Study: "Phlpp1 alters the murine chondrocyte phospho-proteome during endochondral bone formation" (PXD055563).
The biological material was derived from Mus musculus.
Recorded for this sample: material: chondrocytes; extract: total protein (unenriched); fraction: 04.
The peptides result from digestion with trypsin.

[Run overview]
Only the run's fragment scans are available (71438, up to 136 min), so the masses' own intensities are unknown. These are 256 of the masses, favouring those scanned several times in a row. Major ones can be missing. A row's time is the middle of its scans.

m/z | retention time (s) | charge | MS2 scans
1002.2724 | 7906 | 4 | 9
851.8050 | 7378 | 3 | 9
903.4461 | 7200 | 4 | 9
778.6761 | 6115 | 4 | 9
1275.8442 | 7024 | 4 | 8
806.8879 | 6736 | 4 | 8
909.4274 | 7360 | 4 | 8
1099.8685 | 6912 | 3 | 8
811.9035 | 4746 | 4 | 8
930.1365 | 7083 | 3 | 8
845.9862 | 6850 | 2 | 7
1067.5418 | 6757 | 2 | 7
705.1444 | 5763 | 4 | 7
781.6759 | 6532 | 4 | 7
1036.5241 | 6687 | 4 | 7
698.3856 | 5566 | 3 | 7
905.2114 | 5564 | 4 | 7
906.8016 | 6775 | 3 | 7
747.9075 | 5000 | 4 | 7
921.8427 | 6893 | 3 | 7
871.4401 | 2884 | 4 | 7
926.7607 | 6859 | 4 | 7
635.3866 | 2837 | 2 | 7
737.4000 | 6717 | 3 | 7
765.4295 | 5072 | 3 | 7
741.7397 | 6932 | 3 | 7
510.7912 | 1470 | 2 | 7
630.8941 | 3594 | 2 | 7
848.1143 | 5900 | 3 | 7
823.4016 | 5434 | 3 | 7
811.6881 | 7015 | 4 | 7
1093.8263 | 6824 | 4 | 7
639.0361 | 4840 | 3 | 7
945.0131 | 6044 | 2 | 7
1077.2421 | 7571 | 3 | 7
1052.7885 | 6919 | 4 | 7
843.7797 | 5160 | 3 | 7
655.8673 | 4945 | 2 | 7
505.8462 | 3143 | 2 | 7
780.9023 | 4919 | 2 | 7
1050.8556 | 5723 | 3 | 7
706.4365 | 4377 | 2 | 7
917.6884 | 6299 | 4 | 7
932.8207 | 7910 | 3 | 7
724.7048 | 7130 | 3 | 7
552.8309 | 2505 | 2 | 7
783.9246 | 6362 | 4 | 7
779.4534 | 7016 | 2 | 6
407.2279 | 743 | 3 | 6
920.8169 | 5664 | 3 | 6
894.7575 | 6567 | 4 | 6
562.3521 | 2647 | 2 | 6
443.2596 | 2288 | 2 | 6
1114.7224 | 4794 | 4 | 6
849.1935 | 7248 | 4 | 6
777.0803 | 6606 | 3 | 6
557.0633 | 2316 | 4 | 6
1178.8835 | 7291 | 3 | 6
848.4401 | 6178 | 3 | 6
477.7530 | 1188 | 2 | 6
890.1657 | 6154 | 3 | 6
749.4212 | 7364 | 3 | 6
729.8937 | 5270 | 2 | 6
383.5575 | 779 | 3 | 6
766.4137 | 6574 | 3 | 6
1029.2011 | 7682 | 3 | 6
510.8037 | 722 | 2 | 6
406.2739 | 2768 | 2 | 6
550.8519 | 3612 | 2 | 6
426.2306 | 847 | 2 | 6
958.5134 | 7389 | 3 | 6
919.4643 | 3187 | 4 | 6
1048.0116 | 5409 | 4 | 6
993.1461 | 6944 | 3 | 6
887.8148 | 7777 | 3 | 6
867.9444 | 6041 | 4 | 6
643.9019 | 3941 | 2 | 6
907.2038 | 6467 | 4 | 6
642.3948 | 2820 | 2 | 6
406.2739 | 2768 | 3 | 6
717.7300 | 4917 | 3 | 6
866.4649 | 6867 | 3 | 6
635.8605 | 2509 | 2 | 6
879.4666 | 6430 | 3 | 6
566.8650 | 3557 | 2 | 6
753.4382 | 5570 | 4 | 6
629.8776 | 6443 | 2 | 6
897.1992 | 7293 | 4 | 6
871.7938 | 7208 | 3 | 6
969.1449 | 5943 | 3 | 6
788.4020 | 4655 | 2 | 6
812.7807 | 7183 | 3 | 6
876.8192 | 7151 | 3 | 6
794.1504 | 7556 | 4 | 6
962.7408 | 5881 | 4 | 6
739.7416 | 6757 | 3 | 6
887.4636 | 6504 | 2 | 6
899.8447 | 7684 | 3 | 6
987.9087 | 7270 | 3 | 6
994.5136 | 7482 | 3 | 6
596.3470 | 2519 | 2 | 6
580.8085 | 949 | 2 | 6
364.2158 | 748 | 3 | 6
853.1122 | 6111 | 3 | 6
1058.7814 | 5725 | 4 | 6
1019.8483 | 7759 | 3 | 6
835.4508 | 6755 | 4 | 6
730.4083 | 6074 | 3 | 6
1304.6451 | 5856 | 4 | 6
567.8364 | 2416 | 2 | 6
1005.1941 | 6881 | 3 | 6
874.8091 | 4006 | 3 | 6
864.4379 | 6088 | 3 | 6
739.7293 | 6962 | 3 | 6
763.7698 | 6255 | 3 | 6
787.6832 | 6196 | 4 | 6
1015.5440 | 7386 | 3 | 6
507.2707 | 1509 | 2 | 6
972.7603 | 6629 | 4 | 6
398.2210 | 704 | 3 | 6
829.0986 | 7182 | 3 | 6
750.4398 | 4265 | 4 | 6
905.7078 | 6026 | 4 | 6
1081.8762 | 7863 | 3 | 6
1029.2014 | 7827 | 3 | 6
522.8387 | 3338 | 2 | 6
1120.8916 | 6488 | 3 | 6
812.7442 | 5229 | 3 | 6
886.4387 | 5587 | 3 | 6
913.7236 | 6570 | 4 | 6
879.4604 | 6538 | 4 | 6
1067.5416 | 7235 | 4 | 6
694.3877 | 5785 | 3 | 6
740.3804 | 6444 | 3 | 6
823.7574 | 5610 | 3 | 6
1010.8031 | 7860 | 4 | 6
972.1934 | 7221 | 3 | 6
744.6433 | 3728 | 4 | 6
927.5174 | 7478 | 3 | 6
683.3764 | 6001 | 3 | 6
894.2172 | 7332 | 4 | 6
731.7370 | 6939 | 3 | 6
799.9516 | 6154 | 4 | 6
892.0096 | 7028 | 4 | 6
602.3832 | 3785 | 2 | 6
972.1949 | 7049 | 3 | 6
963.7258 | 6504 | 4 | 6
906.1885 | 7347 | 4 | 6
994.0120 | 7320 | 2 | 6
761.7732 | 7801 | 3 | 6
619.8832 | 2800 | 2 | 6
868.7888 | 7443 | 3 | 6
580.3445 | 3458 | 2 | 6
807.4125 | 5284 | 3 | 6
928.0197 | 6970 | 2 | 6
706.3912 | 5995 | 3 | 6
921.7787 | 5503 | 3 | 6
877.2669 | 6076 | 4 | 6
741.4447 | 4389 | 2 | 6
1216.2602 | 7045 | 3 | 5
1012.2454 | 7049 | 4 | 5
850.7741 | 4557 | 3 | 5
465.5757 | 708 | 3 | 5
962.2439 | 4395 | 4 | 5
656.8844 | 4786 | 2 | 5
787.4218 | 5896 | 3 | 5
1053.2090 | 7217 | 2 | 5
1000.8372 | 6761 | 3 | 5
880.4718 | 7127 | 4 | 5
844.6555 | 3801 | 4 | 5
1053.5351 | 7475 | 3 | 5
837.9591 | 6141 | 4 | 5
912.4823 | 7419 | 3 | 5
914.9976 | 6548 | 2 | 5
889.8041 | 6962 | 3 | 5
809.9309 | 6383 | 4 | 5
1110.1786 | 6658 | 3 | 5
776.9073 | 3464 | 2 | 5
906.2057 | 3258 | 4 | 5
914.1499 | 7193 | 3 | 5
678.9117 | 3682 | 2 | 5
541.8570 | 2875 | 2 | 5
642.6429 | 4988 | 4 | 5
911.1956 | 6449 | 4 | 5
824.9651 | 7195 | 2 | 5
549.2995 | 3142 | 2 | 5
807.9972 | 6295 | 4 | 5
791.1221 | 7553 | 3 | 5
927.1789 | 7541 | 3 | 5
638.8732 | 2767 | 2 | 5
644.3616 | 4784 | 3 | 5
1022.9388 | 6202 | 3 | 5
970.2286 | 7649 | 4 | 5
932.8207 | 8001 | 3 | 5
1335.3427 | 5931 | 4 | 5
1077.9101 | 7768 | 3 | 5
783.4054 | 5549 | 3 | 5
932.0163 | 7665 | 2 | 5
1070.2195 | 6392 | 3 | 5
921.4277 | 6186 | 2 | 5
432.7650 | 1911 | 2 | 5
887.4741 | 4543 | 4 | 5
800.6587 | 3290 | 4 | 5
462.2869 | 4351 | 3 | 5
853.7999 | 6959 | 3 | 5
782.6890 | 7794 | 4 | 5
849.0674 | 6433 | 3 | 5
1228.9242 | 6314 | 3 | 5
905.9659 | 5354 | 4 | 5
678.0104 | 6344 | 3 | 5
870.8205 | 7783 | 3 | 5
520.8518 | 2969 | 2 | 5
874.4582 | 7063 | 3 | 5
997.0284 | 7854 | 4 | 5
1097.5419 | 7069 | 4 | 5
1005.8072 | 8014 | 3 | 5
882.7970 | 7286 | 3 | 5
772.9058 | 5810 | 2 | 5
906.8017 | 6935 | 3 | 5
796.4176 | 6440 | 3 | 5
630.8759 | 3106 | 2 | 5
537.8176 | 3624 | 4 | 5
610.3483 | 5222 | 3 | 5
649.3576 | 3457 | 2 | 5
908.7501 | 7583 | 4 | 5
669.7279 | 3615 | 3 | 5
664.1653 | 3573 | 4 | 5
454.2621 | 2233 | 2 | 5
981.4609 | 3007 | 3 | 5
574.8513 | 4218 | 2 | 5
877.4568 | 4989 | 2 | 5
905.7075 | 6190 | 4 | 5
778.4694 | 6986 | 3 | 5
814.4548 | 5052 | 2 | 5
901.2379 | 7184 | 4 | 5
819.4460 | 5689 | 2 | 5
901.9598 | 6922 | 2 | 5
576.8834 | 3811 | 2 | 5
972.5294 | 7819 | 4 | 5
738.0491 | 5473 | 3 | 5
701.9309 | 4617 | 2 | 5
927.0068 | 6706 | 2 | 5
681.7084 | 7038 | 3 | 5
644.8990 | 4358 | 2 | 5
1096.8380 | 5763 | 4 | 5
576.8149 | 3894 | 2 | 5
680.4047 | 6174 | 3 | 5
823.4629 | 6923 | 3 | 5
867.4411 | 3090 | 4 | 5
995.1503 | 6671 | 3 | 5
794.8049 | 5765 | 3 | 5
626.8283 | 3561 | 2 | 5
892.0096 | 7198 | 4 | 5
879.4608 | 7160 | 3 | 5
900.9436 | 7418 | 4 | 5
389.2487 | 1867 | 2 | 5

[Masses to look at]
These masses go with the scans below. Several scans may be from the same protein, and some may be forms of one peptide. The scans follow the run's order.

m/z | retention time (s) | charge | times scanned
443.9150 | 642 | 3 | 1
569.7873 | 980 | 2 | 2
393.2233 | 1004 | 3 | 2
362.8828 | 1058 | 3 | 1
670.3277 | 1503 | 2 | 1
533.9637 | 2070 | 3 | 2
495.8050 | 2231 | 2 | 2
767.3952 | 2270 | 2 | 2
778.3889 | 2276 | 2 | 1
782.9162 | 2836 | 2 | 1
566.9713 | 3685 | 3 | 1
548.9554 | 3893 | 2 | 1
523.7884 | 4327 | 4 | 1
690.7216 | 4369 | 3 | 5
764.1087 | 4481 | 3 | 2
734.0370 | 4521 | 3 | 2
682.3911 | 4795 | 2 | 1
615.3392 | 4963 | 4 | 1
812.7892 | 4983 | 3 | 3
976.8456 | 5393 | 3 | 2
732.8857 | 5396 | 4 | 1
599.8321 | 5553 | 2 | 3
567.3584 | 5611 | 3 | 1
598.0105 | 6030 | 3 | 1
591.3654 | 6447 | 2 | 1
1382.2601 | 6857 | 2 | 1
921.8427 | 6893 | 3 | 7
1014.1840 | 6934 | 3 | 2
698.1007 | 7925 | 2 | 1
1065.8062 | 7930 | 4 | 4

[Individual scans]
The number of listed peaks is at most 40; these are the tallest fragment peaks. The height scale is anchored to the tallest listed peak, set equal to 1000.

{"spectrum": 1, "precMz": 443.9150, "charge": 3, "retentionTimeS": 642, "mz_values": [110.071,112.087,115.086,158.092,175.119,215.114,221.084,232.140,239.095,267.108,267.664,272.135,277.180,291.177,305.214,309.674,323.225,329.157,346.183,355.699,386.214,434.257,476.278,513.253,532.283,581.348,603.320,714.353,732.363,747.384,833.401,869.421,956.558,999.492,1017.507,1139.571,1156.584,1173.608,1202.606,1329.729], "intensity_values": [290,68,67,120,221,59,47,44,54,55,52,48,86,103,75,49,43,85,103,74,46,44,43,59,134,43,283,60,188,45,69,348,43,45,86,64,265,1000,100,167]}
Candidates, best first:
- (+304.21)-RHEASVGGGR | 99%
Protein: Myeloid leukemia factor 2 (Mlf2, Q99KX1)
Annotation: y9 869.421; imm(H) 110.071; y7 603.320; y1 175.119; y8 732.363; parent 1329.729; y6 532.283; y1-17 158.092; y4 346.183; b2-17(2+) 291.177; y4-17 329.157; whole tag 305.214; b3-17(2+) 355.699; imm(R-17) 112.087; y8-18 714.353; y2-17 215.114; HE internal 267.108; y3-17 272.135; y2 232.140; b2-17 581.348

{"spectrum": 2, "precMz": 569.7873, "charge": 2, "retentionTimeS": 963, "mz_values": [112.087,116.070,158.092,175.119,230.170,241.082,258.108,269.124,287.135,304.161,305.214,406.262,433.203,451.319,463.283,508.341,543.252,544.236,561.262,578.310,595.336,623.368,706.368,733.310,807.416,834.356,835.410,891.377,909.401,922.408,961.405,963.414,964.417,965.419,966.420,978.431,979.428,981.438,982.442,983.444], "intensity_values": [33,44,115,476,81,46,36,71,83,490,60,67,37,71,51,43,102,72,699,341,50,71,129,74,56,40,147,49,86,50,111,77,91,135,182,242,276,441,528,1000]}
Candidates, best first:
- (+304.21)-TGDQEER | 99%
Protein: Myeloid leukemia factor 2 (Mlf2, Q99KX1)
Annotation: y4 561.262; y2 304.161; y1 175.119; b3 578.310; b5 835.410; b4 706.368; y1-17 158.092; y4-18 543.252; y2-17 287.135; y6 733.310; y4-17 544.236; b1 406.262; whole tag 305.214; a5 807.416; b2 463.283; y3 433.203; QE internal 258.108; imm(R-17) 112.087

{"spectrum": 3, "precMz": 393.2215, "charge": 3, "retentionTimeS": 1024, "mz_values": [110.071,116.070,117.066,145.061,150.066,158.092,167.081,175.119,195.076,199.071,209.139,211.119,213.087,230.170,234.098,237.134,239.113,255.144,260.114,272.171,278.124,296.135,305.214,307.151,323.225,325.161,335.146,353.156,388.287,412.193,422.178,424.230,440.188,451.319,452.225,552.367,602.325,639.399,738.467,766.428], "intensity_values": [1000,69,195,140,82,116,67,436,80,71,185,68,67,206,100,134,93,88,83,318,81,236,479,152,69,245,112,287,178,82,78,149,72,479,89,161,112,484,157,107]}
Candidates, best first:
- SGGTHVSTK(+304.21) | 99%
Protein: FAT atypical cadherin 1 (Fat1, A0A1L1SQU7)
Annotation: imm(H) 110.071; y3 639.399; whole tag 305.214; y1 451.319; GGTH internal 353.156; GTH internal 296.135; a2 117.066; y2 552.367; y4 738.467; b2 145.061; a5 412.193; GTH-18 internal 278.124; b5-18 422.178; b5 440.188

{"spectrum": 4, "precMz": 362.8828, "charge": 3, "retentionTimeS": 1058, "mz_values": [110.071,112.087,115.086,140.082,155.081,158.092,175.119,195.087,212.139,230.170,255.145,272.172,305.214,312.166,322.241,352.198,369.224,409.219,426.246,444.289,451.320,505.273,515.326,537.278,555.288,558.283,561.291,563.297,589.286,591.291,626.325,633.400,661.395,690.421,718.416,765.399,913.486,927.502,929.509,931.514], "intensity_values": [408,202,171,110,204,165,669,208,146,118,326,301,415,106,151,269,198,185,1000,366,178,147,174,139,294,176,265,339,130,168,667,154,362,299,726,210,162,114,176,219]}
Candidates, best first:
- (+304.21)-RAEGPPR | 99%
Protein: Myeloid leukemia factor 2 (Mlf2, Q99KX1)
Annotation: y4 426.246; b4 718.416; y1 175.119; y6 626.325; whole tag 305.214; b3 661.395; y2-17 255.145; y2 272.172; a4 690.421; y5 555.288; y3-17 352.198; GP internal 155.081; imm(R-17) 112.087; y3 369.224; y4-17 409.219; b2-17 515.326; y1-17 158.092; a3 633.400; y5-18 537.278

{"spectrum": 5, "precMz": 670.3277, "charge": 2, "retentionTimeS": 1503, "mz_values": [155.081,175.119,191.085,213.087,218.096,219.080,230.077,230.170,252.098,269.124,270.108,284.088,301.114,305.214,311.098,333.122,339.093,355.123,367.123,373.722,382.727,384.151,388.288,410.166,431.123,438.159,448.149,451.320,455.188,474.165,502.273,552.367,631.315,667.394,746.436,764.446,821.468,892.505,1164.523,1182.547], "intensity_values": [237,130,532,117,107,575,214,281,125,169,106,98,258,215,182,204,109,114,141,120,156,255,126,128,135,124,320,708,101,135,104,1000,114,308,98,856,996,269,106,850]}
Candidates, best first:
- M(+15.99)ANDAGPDTK(+304.21) | 99%
Protein: ATP-dependent RNA helicase DDX18 (Ddx18, Q8K363)
Annotation: y2 552.367; y5 821.468; y4 764.446; y1 451.320; b2 219.080; a2 191.085; b4 448.149; y3 667.394; y6 892.505; AND internal 301.114; b4-64 384.151; b2-64 155.081; whole tag 305.214; ND internal 230.077; b3 333.122; b3-64 269.124; b4-17 431.123; PD internal 213.087; GPD internal 270.108; b5-64 455.188; y4-18 746.436

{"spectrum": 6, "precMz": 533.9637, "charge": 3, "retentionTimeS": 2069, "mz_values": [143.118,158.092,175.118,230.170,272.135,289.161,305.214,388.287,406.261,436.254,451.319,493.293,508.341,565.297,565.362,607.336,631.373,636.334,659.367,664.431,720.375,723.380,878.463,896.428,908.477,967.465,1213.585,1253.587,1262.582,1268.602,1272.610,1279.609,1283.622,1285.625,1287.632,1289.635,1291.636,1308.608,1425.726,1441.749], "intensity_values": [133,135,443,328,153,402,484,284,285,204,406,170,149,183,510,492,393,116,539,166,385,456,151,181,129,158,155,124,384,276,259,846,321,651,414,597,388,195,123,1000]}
Candidates, best first:
- (+304.21)-MEANK(+304.21)ENR | 90%
Protein: Stathmin (Stmn1, P54227)
Annotation: whole tag 305.214; y1 175.118; y2 289.161; b1 436.254; b2 565.297; y2-17 272.135; y1-17 158.092; b3 636.334

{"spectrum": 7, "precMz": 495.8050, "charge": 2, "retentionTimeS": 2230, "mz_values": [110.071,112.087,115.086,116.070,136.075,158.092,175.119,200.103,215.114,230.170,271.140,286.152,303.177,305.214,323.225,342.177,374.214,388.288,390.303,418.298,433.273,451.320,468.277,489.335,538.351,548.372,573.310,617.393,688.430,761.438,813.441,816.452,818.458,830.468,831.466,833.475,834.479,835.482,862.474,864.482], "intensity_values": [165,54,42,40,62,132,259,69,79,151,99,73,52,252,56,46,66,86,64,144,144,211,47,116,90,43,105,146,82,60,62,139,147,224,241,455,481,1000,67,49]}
Candidates, best first:
- (+304.21)-IAQAAGR | 95%
Protein: Disco-interacting protein 2 homolog B (Dip2b, Q3UH60)
Annotation: y1 175.119; whole tag 305.214; b3 617.393; b1 418.298; y1-17 158.092; b2 489.335; y6 573.310; AQA internal 271.140; b4 688.430; y2-17 215.114; y3-17 286.152; AAG internal 200.103; y4 374.214; a1 390.303; imm(R-17) 112.087; y3 303.177; AQAA internal 342.177

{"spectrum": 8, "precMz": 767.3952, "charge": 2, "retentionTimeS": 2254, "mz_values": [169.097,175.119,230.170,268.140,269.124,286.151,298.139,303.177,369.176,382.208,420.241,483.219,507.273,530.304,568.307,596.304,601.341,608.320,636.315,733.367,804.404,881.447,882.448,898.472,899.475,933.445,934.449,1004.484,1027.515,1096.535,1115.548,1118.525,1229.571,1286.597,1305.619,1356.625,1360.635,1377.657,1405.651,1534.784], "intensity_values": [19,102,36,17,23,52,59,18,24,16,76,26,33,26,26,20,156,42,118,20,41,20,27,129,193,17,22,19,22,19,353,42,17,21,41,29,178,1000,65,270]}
Candidates, best first:
- (+304.21)-DSEPAEAGGIQR | 99%
Protein: Sorting nexin-9 (Snx9, Q91VH2)
Annotation: y6 601.341; y9 898.472; b3 636.315; y1 175.119; b1 420.241; EPA internal 298.139; y2-17 286.151; a3 608.320; b9 1118.525; b5 804.404; b2 507.273; PAEAGG internal 483.219; y5 530.304; PAEA internal 369.176; y10 1027.515; b4 733.367; y9-17 881.447; y11-18 1096.535; b7 1004.484; y2 303.177; b6 933.445

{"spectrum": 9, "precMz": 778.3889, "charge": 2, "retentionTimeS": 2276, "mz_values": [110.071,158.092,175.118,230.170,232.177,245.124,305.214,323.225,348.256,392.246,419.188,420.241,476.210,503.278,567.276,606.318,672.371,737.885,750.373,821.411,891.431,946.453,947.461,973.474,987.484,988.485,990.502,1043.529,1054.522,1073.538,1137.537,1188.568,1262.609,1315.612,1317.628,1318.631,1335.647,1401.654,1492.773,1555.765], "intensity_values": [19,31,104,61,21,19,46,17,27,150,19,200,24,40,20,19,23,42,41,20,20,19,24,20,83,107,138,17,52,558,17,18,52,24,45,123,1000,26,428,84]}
Candidates, best first:
- (+304.21)-DM(+15.99)PAAGSLGSSSR | 99%
Protein: FAT atypical cadherin 1 (Fat1, A0A1L1SQU7)
Annotation: b1 420.241; a1 392.246; y1 175.118; parent 1555.765; whole tag 305.214; y8 750.373; b2-64 503.278; y1-17 158.092; y5-17 476.210; y9 821.411; b2 567.276; y6 606.318; y2-17 245.124; y4-17 419.188

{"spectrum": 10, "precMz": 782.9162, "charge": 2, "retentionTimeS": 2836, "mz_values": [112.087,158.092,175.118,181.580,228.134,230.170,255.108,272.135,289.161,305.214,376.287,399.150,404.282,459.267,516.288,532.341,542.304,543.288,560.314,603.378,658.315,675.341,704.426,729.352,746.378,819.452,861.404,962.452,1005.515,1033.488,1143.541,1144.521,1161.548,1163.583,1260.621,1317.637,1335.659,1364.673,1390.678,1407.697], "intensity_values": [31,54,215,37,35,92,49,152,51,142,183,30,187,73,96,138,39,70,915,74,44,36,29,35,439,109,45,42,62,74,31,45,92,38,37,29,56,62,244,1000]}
Candidates, best first:
- (+304.21)-VQATDADTGLNR | 99%
Protein: FAT atypical cadherin 1 (Fat1, A0A1L1SQU7)
Annotation: y5 560.314; y7 746.378; y1 175.118; b1 404.282; a1 376.287; y2-17 272.135; whole tag 305.214; b2 532.341; b5 819.452; y11 1161.548; y10 1033.488; b3 603.378; y4 459.267; y5-17 543.288; b7 1005.515; y1-17 158.092; y2 289.161; y11-17 1144.521; y8 861.404; y6-17 658.315; y9 962.452; y5-18 542.304; b9 1163.583; y6 675.341; y7-17 729.352; LN internal 228.134; y11-18 1143.541; imm(R-17) 112.087; b4 704.426

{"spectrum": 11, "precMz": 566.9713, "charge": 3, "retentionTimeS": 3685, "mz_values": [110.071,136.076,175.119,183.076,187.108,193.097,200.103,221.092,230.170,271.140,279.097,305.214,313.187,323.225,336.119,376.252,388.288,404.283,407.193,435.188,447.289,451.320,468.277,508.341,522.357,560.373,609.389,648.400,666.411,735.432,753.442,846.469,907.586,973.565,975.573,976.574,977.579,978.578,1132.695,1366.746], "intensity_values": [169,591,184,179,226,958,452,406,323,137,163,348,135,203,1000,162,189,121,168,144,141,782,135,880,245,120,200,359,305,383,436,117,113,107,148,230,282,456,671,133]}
Candidates, best first:
- GYDVIAQAQSGTGK(+304.21) | 99%
Protein: Eukaryotic initiation factor 4A-I (Eif4a1, P60843) (or a close relative)
Annotation: b3 336.119; a2 193.097; y2 508.341; y1 451.320; imm(Y) 136.076; AQ internal 200.103; y5 753.442; b2 221.092; y5-18 735.432; y4-18 648.400; whole tag 305.214; y4 666.411; y3 609.389; a4 407.193; YD internal 279.097; b4 435.188; AQA internal 271.140; IAQ internal 313.187

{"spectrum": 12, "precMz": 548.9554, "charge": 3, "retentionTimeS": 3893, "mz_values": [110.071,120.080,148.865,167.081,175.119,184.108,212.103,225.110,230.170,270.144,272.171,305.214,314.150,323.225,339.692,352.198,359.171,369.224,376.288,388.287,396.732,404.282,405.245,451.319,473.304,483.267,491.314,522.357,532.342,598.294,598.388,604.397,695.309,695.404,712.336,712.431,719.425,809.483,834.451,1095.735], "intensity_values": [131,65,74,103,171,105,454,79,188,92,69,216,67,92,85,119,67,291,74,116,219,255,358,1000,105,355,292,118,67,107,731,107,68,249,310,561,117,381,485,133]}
Candidates, best first:
- (+304.21)-VSLDDVNDNPPR | 99%
Protein: FAT atypical cadherin 1 (Fat1, A0A1L1SQU7)
Annotation: b5 834.451; y4 483.267; y6 712.336; b2 491.314; y3 369.224; b1 404.282; whole tag 305.214; y1 175.119; y3-17 352.198; b4 719.425; y5 598.294; b3 604.397; b2-18 473.304; a1 376.288; y2 272.171; y6-17 695.309

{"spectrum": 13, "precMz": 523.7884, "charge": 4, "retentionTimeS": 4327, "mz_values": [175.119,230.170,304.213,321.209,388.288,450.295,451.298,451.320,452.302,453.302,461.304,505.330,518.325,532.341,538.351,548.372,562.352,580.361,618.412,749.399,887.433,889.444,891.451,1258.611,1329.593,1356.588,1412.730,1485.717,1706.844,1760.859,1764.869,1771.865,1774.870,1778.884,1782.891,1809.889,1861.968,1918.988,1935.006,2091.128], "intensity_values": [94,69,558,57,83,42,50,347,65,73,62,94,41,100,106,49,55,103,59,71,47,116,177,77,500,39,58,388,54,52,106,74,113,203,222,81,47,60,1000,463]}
Candidates, best first: unassigned

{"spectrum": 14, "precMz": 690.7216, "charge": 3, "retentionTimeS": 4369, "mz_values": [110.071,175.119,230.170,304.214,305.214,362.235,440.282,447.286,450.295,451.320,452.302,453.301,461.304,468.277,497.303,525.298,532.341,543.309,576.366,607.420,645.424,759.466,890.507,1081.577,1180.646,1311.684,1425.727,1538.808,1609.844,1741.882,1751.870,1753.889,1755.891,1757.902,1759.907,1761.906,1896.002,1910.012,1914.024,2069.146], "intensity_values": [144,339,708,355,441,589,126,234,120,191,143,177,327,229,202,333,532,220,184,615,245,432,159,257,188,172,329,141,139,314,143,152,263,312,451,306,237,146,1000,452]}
Candidates, best first:
- (+304.21)-GVAINMVTEEDK(+304.21)R | 99%
Protein: Eukaryotic initiation factor 4A-I (Eif4a1, P60843)
Annotation: y2 607.420; b1 362.235; b3 532.341; whole tag 305.214; b5 759.466; y2(2+) 304.214; y1 175.119; y9 1425.727; b2 461.304; y6 1081.577; b4 645.424; y7 1180.646; y8 1311.684; b6 890.507; y10 1538.808; y11 1609.844

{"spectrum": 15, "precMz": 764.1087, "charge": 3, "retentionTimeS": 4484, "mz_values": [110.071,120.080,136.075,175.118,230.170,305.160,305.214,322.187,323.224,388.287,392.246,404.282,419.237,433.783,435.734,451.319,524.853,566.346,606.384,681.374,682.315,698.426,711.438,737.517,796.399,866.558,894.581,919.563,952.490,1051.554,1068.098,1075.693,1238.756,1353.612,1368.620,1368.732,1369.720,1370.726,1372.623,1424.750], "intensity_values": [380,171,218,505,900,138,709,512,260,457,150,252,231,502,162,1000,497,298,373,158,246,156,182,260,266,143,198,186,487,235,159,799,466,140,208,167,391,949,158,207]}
Candidates, best first:
- (+304.21)-K(+304.21)EPLYVGVDDDK(+304.21) | 99%
Protein: ATP-dependent RNA helicase DDX18 (Ddx18, Q8K363)
Annotation: y1 451.319; whole tag 305.214; b2(2+) 433.783; y6 952.490; y2 566.346; y4 796.399; b1 737.517; y7 1051.554; imm(Y) 136.075; y10 1424.750; y3 681.374; b7(2+) 698.426; b2 866.558

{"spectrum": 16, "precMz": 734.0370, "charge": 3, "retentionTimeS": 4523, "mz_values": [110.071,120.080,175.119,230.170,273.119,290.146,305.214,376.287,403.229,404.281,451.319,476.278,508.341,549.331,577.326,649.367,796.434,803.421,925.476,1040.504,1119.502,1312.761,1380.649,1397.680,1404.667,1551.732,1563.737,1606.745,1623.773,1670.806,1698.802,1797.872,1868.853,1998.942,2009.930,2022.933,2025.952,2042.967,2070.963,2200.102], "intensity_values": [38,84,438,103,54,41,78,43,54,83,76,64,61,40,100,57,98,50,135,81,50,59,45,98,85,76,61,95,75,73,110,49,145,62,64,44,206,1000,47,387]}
Candidates, best first:
- (+304.21)-GNTPESNRDEFFVIDR | 99%
Protein: FAT atypical cadherin 1 (Fat1, A0A1L1SQU7)
Annotation: y1 175.119; parent 2200.102; y7 925.476; b12 1698.802; b3 577.326; y6 796.434; y11 1397.680; y13-17 1606.745; b10 1404.667; imm(F) 120.080; y8 1040.504; whole tag 305.214; b11 1551.732; y13 1623.773; a12 1670.806; b2 476.278; y5 649.367; y2-17 273.119; y3 403.229; b5 803.421; b13 1797.872; y11-17 1380.649; y2 290.146; a3 549.331

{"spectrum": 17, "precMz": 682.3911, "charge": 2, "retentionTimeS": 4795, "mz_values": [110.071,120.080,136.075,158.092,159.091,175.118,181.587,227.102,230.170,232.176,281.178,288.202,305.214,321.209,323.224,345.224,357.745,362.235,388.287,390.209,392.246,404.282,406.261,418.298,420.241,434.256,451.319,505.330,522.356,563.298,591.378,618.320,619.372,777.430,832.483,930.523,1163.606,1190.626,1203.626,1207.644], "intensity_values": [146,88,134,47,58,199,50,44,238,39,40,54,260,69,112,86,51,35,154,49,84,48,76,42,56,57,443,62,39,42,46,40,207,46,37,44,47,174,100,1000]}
Candidates, best first:
- (+304.21)-EELTLEGIR | 99%
Protein: Eukaryotic initiation factor 4A-I (Eif4a1, P60843)
Annotation: whole tag 305.214; y1 175.118; y3 345.224; a1 406.261; b1 434.256; y2 288.202; y1-17 158.092; b4 777.430; y8 930.523; b2 563.298

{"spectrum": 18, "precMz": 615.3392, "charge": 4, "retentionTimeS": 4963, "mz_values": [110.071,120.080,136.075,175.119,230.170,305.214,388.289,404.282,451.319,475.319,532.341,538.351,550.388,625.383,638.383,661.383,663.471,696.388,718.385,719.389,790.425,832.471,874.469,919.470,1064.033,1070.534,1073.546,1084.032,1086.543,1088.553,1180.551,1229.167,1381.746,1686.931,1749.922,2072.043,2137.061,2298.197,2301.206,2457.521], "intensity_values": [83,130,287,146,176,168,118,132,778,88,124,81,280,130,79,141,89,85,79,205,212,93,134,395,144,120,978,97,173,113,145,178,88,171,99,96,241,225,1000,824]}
Candidates, best first:
- (+304.21)-GIYAYGFEK(+304.21)PSAIQQR with a sodium ion in place of a proton (+21.982 Da); the site is not settled | 35%
Protein: Eukaryotic initiation factor 4A-I (Eif4a1, P60843) (or a close relative), if the peptide is right
Annotation: imm(Y) 136.075; whole tag 305.214; y1 175.119; imm(F) 120.080; y12 1749.922; b2 475.319; b3 638.383

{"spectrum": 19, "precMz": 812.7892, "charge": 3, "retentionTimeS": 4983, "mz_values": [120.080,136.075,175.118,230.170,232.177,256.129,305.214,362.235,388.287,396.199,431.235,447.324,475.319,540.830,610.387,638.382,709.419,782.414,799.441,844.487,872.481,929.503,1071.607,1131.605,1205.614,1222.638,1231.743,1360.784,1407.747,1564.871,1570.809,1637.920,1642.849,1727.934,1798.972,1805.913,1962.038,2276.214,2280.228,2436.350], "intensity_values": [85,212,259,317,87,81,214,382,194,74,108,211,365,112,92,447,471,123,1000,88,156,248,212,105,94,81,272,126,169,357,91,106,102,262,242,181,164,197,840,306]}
Candidates, best first:
- (+304.21)-GIYAYGFEK(+304.21)PSAIQQR | 99%
Protein: Eukaryotic initiation factor 4A-I (Eif4a1, P60843) (or a close relative)
Annotation: y7 799.441; b4 709.419; b3 638.382; b1 362.235; b2 475.319; y11 1564.871; parent 2436.350; y8 1231.743; y12 1727.934; y1 175.118; b6 929.503; y13 1798.972; whole tag 305.214; imm(Y) 136.075; a2 447.324; y14 1962.038; b5 872.481; y9 1360.784; y7-17 782.414; y3 431.235; b9 1637.920; b8 1205.614; a3 610.387; a5 844.487; imm(F) 120.080; PSA internal 256.129

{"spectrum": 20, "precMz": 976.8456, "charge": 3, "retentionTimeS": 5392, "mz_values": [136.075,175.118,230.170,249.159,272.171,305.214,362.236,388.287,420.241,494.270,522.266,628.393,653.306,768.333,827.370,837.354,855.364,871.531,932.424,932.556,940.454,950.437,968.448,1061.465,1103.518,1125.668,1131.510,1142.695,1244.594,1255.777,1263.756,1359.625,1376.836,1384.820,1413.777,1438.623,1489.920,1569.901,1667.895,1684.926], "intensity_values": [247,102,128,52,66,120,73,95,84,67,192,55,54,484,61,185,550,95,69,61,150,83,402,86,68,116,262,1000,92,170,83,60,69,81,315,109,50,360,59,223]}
Candidates, best first:
- (+304.21)-GC(+57.02)MDSIYLN(+0.98)GQELPLNNK(+304.21)PR | 99%
Protein: FAT atypical cadherin 1 (Fat1, A0A1L1SQU7)
Annotation: y7 1142.695; b5 855.364; b4 768.333; b6 968.448; y11 1569.901; b7 1131.510; imm(Y) 136.075; y12 1684.926; b2 522.266; b5-18 837.354; y8 1255.777; a6 940.454; whole tag 305.214; y7-17 1125.668; y1 175.118; PLNNK(+304.21) internal 871.531; b8 1244.594; b6-18 950.437; y9 1384.820; b1 362.236; a7 1103.518; a2 494.270; y2 272.171; a5 827.370; y5 932.556; b9 1359.625; y12-17 1667.895; y8(2+) 628.393; b3 653.306

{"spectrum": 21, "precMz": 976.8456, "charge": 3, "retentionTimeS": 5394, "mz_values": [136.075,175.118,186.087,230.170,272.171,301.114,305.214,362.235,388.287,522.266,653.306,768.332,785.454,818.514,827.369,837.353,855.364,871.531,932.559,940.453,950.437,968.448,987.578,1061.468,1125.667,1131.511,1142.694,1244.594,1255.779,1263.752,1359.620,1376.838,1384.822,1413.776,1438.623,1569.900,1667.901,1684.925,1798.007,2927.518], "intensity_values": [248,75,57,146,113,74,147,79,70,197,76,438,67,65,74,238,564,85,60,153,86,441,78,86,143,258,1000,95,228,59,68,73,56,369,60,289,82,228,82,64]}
Same precursor as scan 20 and at about the same time. The peaks in common include that scan's y1, y2, y5, y7, y8, y9, y11 and y12.
Candidates, best first:
- (+304.21)-GC(+57.02)MDSIYLN(+0.98)GQELPLNNK(+304.21)PR | 99%
Protein: FAT atypical cadherin 1 (Fat1, A0A1L1SQU7)
Annotation: y7 1142.694; b5 855.364; b6 968.448; b4 768.332; y11 1569.900; b7 1131.511; imm(Y) 136.075; b5-18 837.353; y12 1684.925; y8 1255.779; b2 522.266; a6 940.453; whole tag 305.214; y7-17 1125.667; y2 272.171; b8 1244.594; b6-18 950.437; PLNNK(+304.21) internal 871.531; y12-17 1667.901; y13 1798.007; b1 362.235; b3 653.306; y1 175.118; a5 827.369; N(+0.98)GQ internal 301.114; b9 1359.620; y11(2+) 785.454; y4 818.514; y5 932.559; GQ internal 186.087; y9 1384.822

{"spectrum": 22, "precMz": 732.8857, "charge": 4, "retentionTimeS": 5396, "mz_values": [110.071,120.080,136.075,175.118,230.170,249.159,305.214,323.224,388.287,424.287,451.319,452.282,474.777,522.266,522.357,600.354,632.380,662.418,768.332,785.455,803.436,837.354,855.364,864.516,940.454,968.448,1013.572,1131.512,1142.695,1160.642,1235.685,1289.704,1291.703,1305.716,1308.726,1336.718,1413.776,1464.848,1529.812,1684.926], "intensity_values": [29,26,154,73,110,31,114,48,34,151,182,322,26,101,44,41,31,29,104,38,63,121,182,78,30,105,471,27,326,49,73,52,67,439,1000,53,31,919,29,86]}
The same neutral mass as scan 20, at another charge and at about the same time. Shared peaks include scan 20's b2, b4, b5, b6, b7, y1, y7 and y12.
Candidates, best first:
- (+304.21)-GC(+57.02)MDSIYLN(+0.98)GQELPLNNK(+304.21)PR | 90%
Protein: FAT atypical cadherin 1 (Fat1, A0A1L1SQU7)
Annotation: y7 1142.695; b5 855.364; imm(Y) 136.075; b5-18 837.354; whole tag 305.214; b6 968.448; b4 768.332; b2 522.266; y12 1684.926; y1 175.118; y11(2+) 785.455; a6 940.454; b7 1131.512

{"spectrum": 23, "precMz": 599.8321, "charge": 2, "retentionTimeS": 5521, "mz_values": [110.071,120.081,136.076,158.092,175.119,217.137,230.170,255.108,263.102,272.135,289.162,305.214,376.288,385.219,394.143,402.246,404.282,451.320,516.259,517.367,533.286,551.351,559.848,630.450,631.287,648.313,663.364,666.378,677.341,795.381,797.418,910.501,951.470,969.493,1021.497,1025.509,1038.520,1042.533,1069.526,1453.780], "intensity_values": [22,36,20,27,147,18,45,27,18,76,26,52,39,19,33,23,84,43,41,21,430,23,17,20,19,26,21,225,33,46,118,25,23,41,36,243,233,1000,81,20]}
Candidates, best first:
- (+304.21)-VFDMLNR | 99%
Protein: Eukaryotic initiation factor 4A-I (Eif4a1, P60843) (or a close relative)
Annotation: y4 533.286; b3 666.378; y1 175.119; b4 797.418; b1 404.282; y2-17 272.135; whole tag 305.214; y6 795.381; y4-17 516.259; a1 376.288; imm(F) 120.081; FDM internal 394.143; y1-17 158.092; y5 648.313; y2 289.162; b5 910.501; b2 551.351; y3 402.246; y3-17 385.219; y5-17 631.287; FD internal 263.102

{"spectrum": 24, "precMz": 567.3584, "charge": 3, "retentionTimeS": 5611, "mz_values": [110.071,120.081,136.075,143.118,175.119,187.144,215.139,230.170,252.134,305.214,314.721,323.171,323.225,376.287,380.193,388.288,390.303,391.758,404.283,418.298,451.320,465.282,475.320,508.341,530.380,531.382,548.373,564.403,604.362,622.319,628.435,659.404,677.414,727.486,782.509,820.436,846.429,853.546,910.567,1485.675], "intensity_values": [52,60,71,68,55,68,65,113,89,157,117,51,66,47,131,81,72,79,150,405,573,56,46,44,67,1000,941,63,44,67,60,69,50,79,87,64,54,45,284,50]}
Candidates, best first:
- (+304.21)-LLPPGAGLEPK(+304.21) | 99%
Protein: Anion exchange protein 2 (Slc4a2, P13808)
Annotation: b2 531.382; y2 548.373; y1 451.320; b1 418.298; b7 910.567; whole tag 305.214; PPGAG internal 380.193; PPG internal 252.134; b5 782.509; a1 390.303; y3-18 659.404; b3 628.435; PPGA internal 323.171; y3 677.414; b6 853.546

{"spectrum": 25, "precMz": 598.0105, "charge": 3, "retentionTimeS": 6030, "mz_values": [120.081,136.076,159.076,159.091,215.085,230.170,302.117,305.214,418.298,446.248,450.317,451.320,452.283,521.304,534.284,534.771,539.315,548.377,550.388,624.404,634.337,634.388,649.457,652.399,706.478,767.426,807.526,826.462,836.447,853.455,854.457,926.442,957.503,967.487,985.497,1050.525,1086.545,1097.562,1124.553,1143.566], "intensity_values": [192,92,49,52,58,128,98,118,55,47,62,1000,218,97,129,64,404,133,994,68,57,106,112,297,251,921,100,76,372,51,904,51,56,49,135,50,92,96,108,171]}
Candidates, best first:
- (+304.21)-FSIDSMTGVVK(+304.21) | 99%
Protein: FAT atypical cadherin 1 (Fat1, A0A1L1SQU7)
Annotation: y1 451.320; y2 550.388; b4 767.426; b5 854.457; b2 539.315; b5-18 836.447; b3 652.399; y4 706.478; b1 452.283; imm(F) 120.081; b8 1143.566; b6 985.497; whole tag 305.214; y3 649.457; b3-18 634.388; y5 807.526; b2-18 521.304; b7 1086.545; a5 826.462; a3 624.404; a6 957.503; TG internal 159.076; b6-18 967.487

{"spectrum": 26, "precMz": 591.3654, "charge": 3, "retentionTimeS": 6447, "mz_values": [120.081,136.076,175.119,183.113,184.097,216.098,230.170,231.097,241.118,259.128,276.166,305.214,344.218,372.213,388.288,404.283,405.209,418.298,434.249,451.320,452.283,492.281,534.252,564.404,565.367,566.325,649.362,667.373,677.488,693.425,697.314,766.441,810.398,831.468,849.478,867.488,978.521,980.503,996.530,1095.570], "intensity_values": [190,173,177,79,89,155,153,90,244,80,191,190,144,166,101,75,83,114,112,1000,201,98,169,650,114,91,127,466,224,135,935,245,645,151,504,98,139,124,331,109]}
Candidates, best first:
- (+304.21)-FGGTVTEVLLK(+304.21) | 99%
Protein: RNA polymerase I-specific transcription initiation factor RRN3 (Rrn3, B2RS91)
Annotation: y1 451.320; y2 564.404; b6-18 849.478; b4 667.373; b7 996.530; b5 766.441; y3 677.488; b1 452.283; whole tag 305.214; imm(F) 120.081; GGT internal 216.098; b7-18 978.521; b4-18 649.362; b6 867.488; b3 566.325; TE internal 231.097

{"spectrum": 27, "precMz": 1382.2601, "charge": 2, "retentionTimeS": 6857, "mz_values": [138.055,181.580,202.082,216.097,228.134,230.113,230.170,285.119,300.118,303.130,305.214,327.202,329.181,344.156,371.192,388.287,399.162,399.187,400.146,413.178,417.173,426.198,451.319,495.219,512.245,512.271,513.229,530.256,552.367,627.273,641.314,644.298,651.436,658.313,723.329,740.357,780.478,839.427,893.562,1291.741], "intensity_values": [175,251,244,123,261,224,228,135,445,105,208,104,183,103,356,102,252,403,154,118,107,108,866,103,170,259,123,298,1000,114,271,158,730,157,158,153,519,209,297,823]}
Candidates, best first:
- LNSNTQVVLLSATMPSDVLEVTK(+304.21) | 90%
Protein: Eukaryotic initiation factor 4A-I (Eif4a1, P60843)
Annotation: y2 552.367; y1 451.319; y9 1291.741; y3 651.436; y4 780.478; PSD internal 300.118; PSDV internal 399.187; b5 530.256; y5 893.562; PSDVLE internal 641.314; b2 228.134; PSDVL internal 512.271; NS internal 202.082; TQ internal 230.113; b8-17 839.427; whole tag 305.214; TQV internal 329.181; b5-18 512.245; b6 658.313; b7-17 740.357; SNT-18 internal 285.119; b5-17 513.229; NT internal 216.097; NSNT internal 417.173; SNT internal 303.130; QVV internal 327.202; NTQ internal 344.156

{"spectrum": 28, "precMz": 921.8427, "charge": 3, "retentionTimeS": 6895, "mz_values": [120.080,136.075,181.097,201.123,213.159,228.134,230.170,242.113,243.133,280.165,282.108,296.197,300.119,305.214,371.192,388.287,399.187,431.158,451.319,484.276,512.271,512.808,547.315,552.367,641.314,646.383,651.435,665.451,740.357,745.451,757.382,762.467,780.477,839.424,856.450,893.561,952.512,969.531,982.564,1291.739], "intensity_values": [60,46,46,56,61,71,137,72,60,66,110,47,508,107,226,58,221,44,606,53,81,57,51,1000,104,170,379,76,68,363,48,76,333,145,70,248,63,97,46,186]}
Same neutral mass as scan 27, at another charge. Shared peaks include that scan's b2, y1, y2, y3, y4, y5 and y9.
Candidates, best first:
- LNSNTQVVLLSATMPSDVLEVTK(+304.21) | 90%
Protein: Eukaryotic initiation factor 4A-I (Eif4a1, P60843)
Annotation: y2 552.367; y1 451.319; PSD internal 300.119; y3 651.435; y4 780.477; y5 893.561; PSDV internal 399.187; y9 1291.739; b8-17 839.424; PSD-18 internal 282.108; whole tag 305.214; PSDVLE internal 641.314; b9 969.531; PSDVL internal 512.271; y4-18 762.467; b2 228.134; b8 856.450; b7-17 740.357; b9-17 952.512; VL internal 213.159; LE internal 243.133; LS internal 201.123; b7 757.382; MPSD internal 431.158

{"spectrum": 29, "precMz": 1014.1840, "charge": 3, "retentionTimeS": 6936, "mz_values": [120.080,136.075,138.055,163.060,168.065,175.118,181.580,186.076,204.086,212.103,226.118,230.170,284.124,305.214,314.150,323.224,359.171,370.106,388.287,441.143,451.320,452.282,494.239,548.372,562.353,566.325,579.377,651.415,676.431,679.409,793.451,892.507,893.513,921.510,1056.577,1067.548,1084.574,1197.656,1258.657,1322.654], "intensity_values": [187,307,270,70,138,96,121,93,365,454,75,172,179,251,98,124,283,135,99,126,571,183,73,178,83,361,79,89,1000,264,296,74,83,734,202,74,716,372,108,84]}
Candidates, best first:
- (+304.21)-FNLNQYLPNFYPADM(+15.99)SEPQK(+304.21) | 99%
Protein: FAT atypical cadherin 1 (Fat1, A0A1L1SQU7)
Annotation: y3 676.431; b5 921.510; b6 1084.574; y1 451.320; PN internal 212.103; b7 1197.656; b2 566.325; imm(Y) 136.075; b4 793.451; PNF internal 359.171; b3 679.409; whole tag 305.214; a6 1056.577; imm(F) 120.080; b1 452.282; PAD internal 284.124; y9-64 1258.657; a3 651.415; y9 1322.654; a5 893.513; y2-17 562.353; y2 579.377; PQ internal 226.118; y5 892.507; b6-17 1067.548

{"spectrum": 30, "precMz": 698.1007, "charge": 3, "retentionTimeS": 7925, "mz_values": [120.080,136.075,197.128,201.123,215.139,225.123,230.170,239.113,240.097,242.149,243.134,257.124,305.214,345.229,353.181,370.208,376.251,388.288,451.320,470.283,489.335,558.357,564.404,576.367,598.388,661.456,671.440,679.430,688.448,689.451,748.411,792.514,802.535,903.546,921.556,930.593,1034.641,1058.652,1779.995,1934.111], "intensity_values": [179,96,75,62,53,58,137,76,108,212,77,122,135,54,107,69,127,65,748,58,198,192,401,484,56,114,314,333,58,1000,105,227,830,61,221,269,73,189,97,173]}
Candidates, best first:
- (+304.21)-AISILQQIELDLK(+304.21) | 99%
Protein: Eukaryotic initiation factor 4A-I (Eif4a1, P60843)
Annotation: b4 689.451; b5 802.535; y1 451.320; b3 576.367; y2 564.404; y3 679.430; b4-18 671.440; b6 930.593; y4 792.514; y5 921.556; LQ internal 242.149; b2 489.335; b3-18 558.357; b7 1058.652; whole tag 305.214; b1 376.251; QQ internal 257.124; a4 661.456; IE internal 243.134; y6 1034.641; LQQ internal 370.208; IS internal 201.123; y5-18 903.546; IE-18 internal 225.123; IE-28 internal 215.139

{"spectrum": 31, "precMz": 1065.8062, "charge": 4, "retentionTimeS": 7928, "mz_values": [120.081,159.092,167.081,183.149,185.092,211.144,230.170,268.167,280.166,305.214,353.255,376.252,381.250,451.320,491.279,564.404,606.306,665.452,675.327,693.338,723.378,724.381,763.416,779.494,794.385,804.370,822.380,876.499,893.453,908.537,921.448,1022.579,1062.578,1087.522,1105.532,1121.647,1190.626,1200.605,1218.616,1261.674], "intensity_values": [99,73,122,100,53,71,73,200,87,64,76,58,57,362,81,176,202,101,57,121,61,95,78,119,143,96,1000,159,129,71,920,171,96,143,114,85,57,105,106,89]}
Candidates, best first:
- (+304.21)-ADDSEVPSLPLGLTGAFEDTSFASLSNLVNENTLK(+304.21) | 90%
Protein: ATP-dependent RNA helicase DDX18 (Ddx18, Q8K363)
Annotation: b5 822.380; b6 921.448; y1 451.320; b3 606.306; PLG internal 268.167; y2 564.404; y6 1022.579; a5 794.385; b8-18 1087.522; a6 893.453; PS-18 internal 167.081; b4 693.338; y4 779.494; b8 1105.532; b9 1218.616; b9-18 1200.605; y3 665.452; LP-28 internal 183.149; imm(F) 120.081; b5-18 804.370; y7 1121.647; b2 491.279; y5 908.537; LP internal 211.144; whole tag 305.214; b1 376.252; a9 1190.626; y4-18(2+) 381.250; b4-18 675.327; PS internal 185.092

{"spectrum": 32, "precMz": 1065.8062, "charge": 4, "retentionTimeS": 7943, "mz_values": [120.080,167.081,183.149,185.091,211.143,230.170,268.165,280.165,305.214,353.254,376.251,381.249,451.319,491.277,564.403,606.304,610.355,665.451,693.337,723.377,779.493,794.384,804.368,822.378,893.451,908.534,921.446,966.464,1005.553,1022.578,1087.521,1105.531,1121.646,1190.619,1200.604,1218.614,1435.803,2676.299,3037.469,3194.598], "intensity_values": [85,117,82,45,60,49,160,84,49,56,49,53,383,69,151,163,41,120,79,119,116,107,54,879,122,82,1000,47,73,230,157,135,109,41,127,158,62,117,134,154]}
Same precursor as scan 31 and at about the same time. The peaks in common include scan 31's b9, y1, y2, y3, y4, y5, y6 and y7.
Candidates, best first:
- (+304.21)-ADDSEVPSLPLGLTGAFEDTSFASLSNLVNENTLK(+304.21) | 90%
Protein: ATP-dependent RNA helicase DDX18 (Ddx18, Q8K363)
Annotation: b6 921.446; b5 822.378; y1 451.319; y6 1022.578; b3 606.304; PLG internal 268.165; b9 1218.614; b8-18 1087.521; y2 564.403; b8 1105.531; b9-18 1200.604; a6 893.451; y3 665.451; PS-18 internal 167.081; y4 779.493; y7 1121.646; a5 794.384; imm(F) 120.080; LP-28 internal 183.149; y5 908.534; b4 693.337; y6-17 1005.553; b2 491.277; y10 1435.803; LP internal 211.143; b5-18 804.368; y4-18(2+) 381.249; whole tag 305.214; b1 376.251; PS internal 185.091; a9 1190.619

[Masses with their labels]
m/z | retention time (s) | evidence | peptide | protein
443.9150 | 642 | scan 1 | (+304.21)-RHEASVGGGR | Mlf2
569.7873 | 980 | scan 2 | (+304.21)-TGDQEER | Mlf2
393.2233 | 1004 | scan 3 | SGGTHVSTK(+304.21) | Fat1
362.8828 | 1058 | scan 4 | (+304.21)-RAEGPPR | Mlf2
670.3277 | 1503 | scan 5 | M(+15.99)ANDAGPDTK(+304.21) | Ddx18
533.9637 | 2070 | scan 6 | (+304.21)-MEANK(+304.21)ENR | Stmn1
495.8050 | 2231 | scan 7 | (+304.21)-IAQAAGR | Dip2b
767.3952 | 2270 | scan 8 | (+304.21)-DSEPAEAGGIQR | Snx9
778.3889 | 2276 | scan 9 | (+304.21)-DM(+15.99)PAAGSLGSSSR | Fat1
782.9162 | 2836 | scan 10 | (+304.21)-VQATDADTGLNR | Fat1
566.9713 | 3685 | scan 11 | GYDVIAQAQSGTGK(+304.21) | Eif4a1 (or a close relative)
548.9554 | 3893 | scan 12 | (+304.21)-VSLDDVNDNPPR | Fat1
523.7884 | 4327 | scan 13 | unknown | -
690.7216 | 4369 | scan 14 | (+304.21)-GVAINMVTEEDK(+304.21)R | Eif4a1
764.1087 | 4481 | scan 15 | (+304.21)-K(+304.21)EPLYVGVDDDK(+304.21) | Ddx18
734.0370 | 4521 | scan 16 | (+304.21)-GNTPESNRDEFFVIDR | Fat1
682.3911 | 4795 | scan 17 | (+304.21)-EELTLEGIR | Eif4a1
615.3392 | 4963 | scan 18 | (+304.21)-GIYAYGFEK(+304.21)PSAIQQR with a sodium ion in place of a proton (+21.982 Da); the site is not settled (only a guess) | Eif4a1 (or a close relative), if the peptide is right
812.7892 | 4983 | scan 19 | (+304.21)-GIYAYGFEK(+304.21)PSAIQQR | Eif4a1 (or a close relative)
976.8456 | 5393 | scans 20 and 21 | (+304.21)-GC(+57.02)MDSIYLN(+0.98)GQELPLNNK(+304.21)PR | Fat1
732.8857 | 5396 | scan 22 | (+304.21)-GC(+57.02)MDSIYLN(+0.98)GQELPLNNK(+304.21)PR | Fat1
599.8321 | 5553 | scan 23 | (+304.21)-VFDMLNR | Eif4a1 (or a close relative)
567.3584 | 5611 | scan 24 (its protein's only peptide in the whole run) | (+304.21)-LLPPGAGLEPK(+304.21) | Slc4a2 (rests on one peptide)
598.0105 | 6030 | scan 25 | (+304.21)-FSIDSMTGVVK(+304.21) | Fat1
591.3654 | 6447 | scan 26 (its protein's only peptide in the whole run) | (+304.21)-FGGTVTEVLLK(+304.21) | Rrn3 (rests on one peptide)
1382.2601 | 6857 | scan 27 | LNSNTQVVLLSATMPSDVLEVTK(+304.21) | Eif4a1
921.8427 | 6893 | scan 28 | LNSNTQVVLLSATMPSDVLEVTK(+304.21) | Eif4a1
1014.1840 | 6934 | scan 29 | (+304.21)-FNLNQYLPNFYPADM(+15.99)SEPQK(+304.21) | Fat1
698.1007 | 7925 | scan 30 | (+304.21)-AISILQQIELDLK(+304.21) | Eif4a1
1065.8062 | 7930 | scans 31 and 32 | (+304.21)-ADDSEVPSLPLGLTGAFEDTSFASLSNLVNENTLK(+304.21) | Ddx18

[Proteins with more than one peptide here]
- Scans 1, 2 and 4: 3 peptides of Myeloid leukemia factor 2 (Mlf2, Q99KX1). These scans cover residues 171-177 and 212-228 of its 247 residues.
- Scans 3, 9, 10, 12, 16, 20, 21, 22, 25 and 29: 8 peptides of FAT atypical cadherin 1 (Fat1, A0A1L1SQU7). These scans cover residues 869-879, 916-927, 2765-2780, 3172-3183, 3726-3734, 4000-4019, 4524-4536 and 4541-4560 of its 4645 residues.
- Scans 5, 15, 31 and 32: 3 peptides of ATP-dependent RNA helicase DDX18 (Ddx18, Q8K363). These scans cover residues 118-127, 148-182 and 371-382 of its 660 residues.
- Scans 11, 14, 17, 19, 23, 27, 28 and 30: 7 peptides of Eukaryotic initiation factor 4A-I (Eif4a1, P60843). These scans cover residues 46-61, 69-82, 87-99, 162-168, 203-225, 239-247 and 370-382 of its 406 residues. 3 of the peptides could also come from a close relative. Scan 18 may belong here too.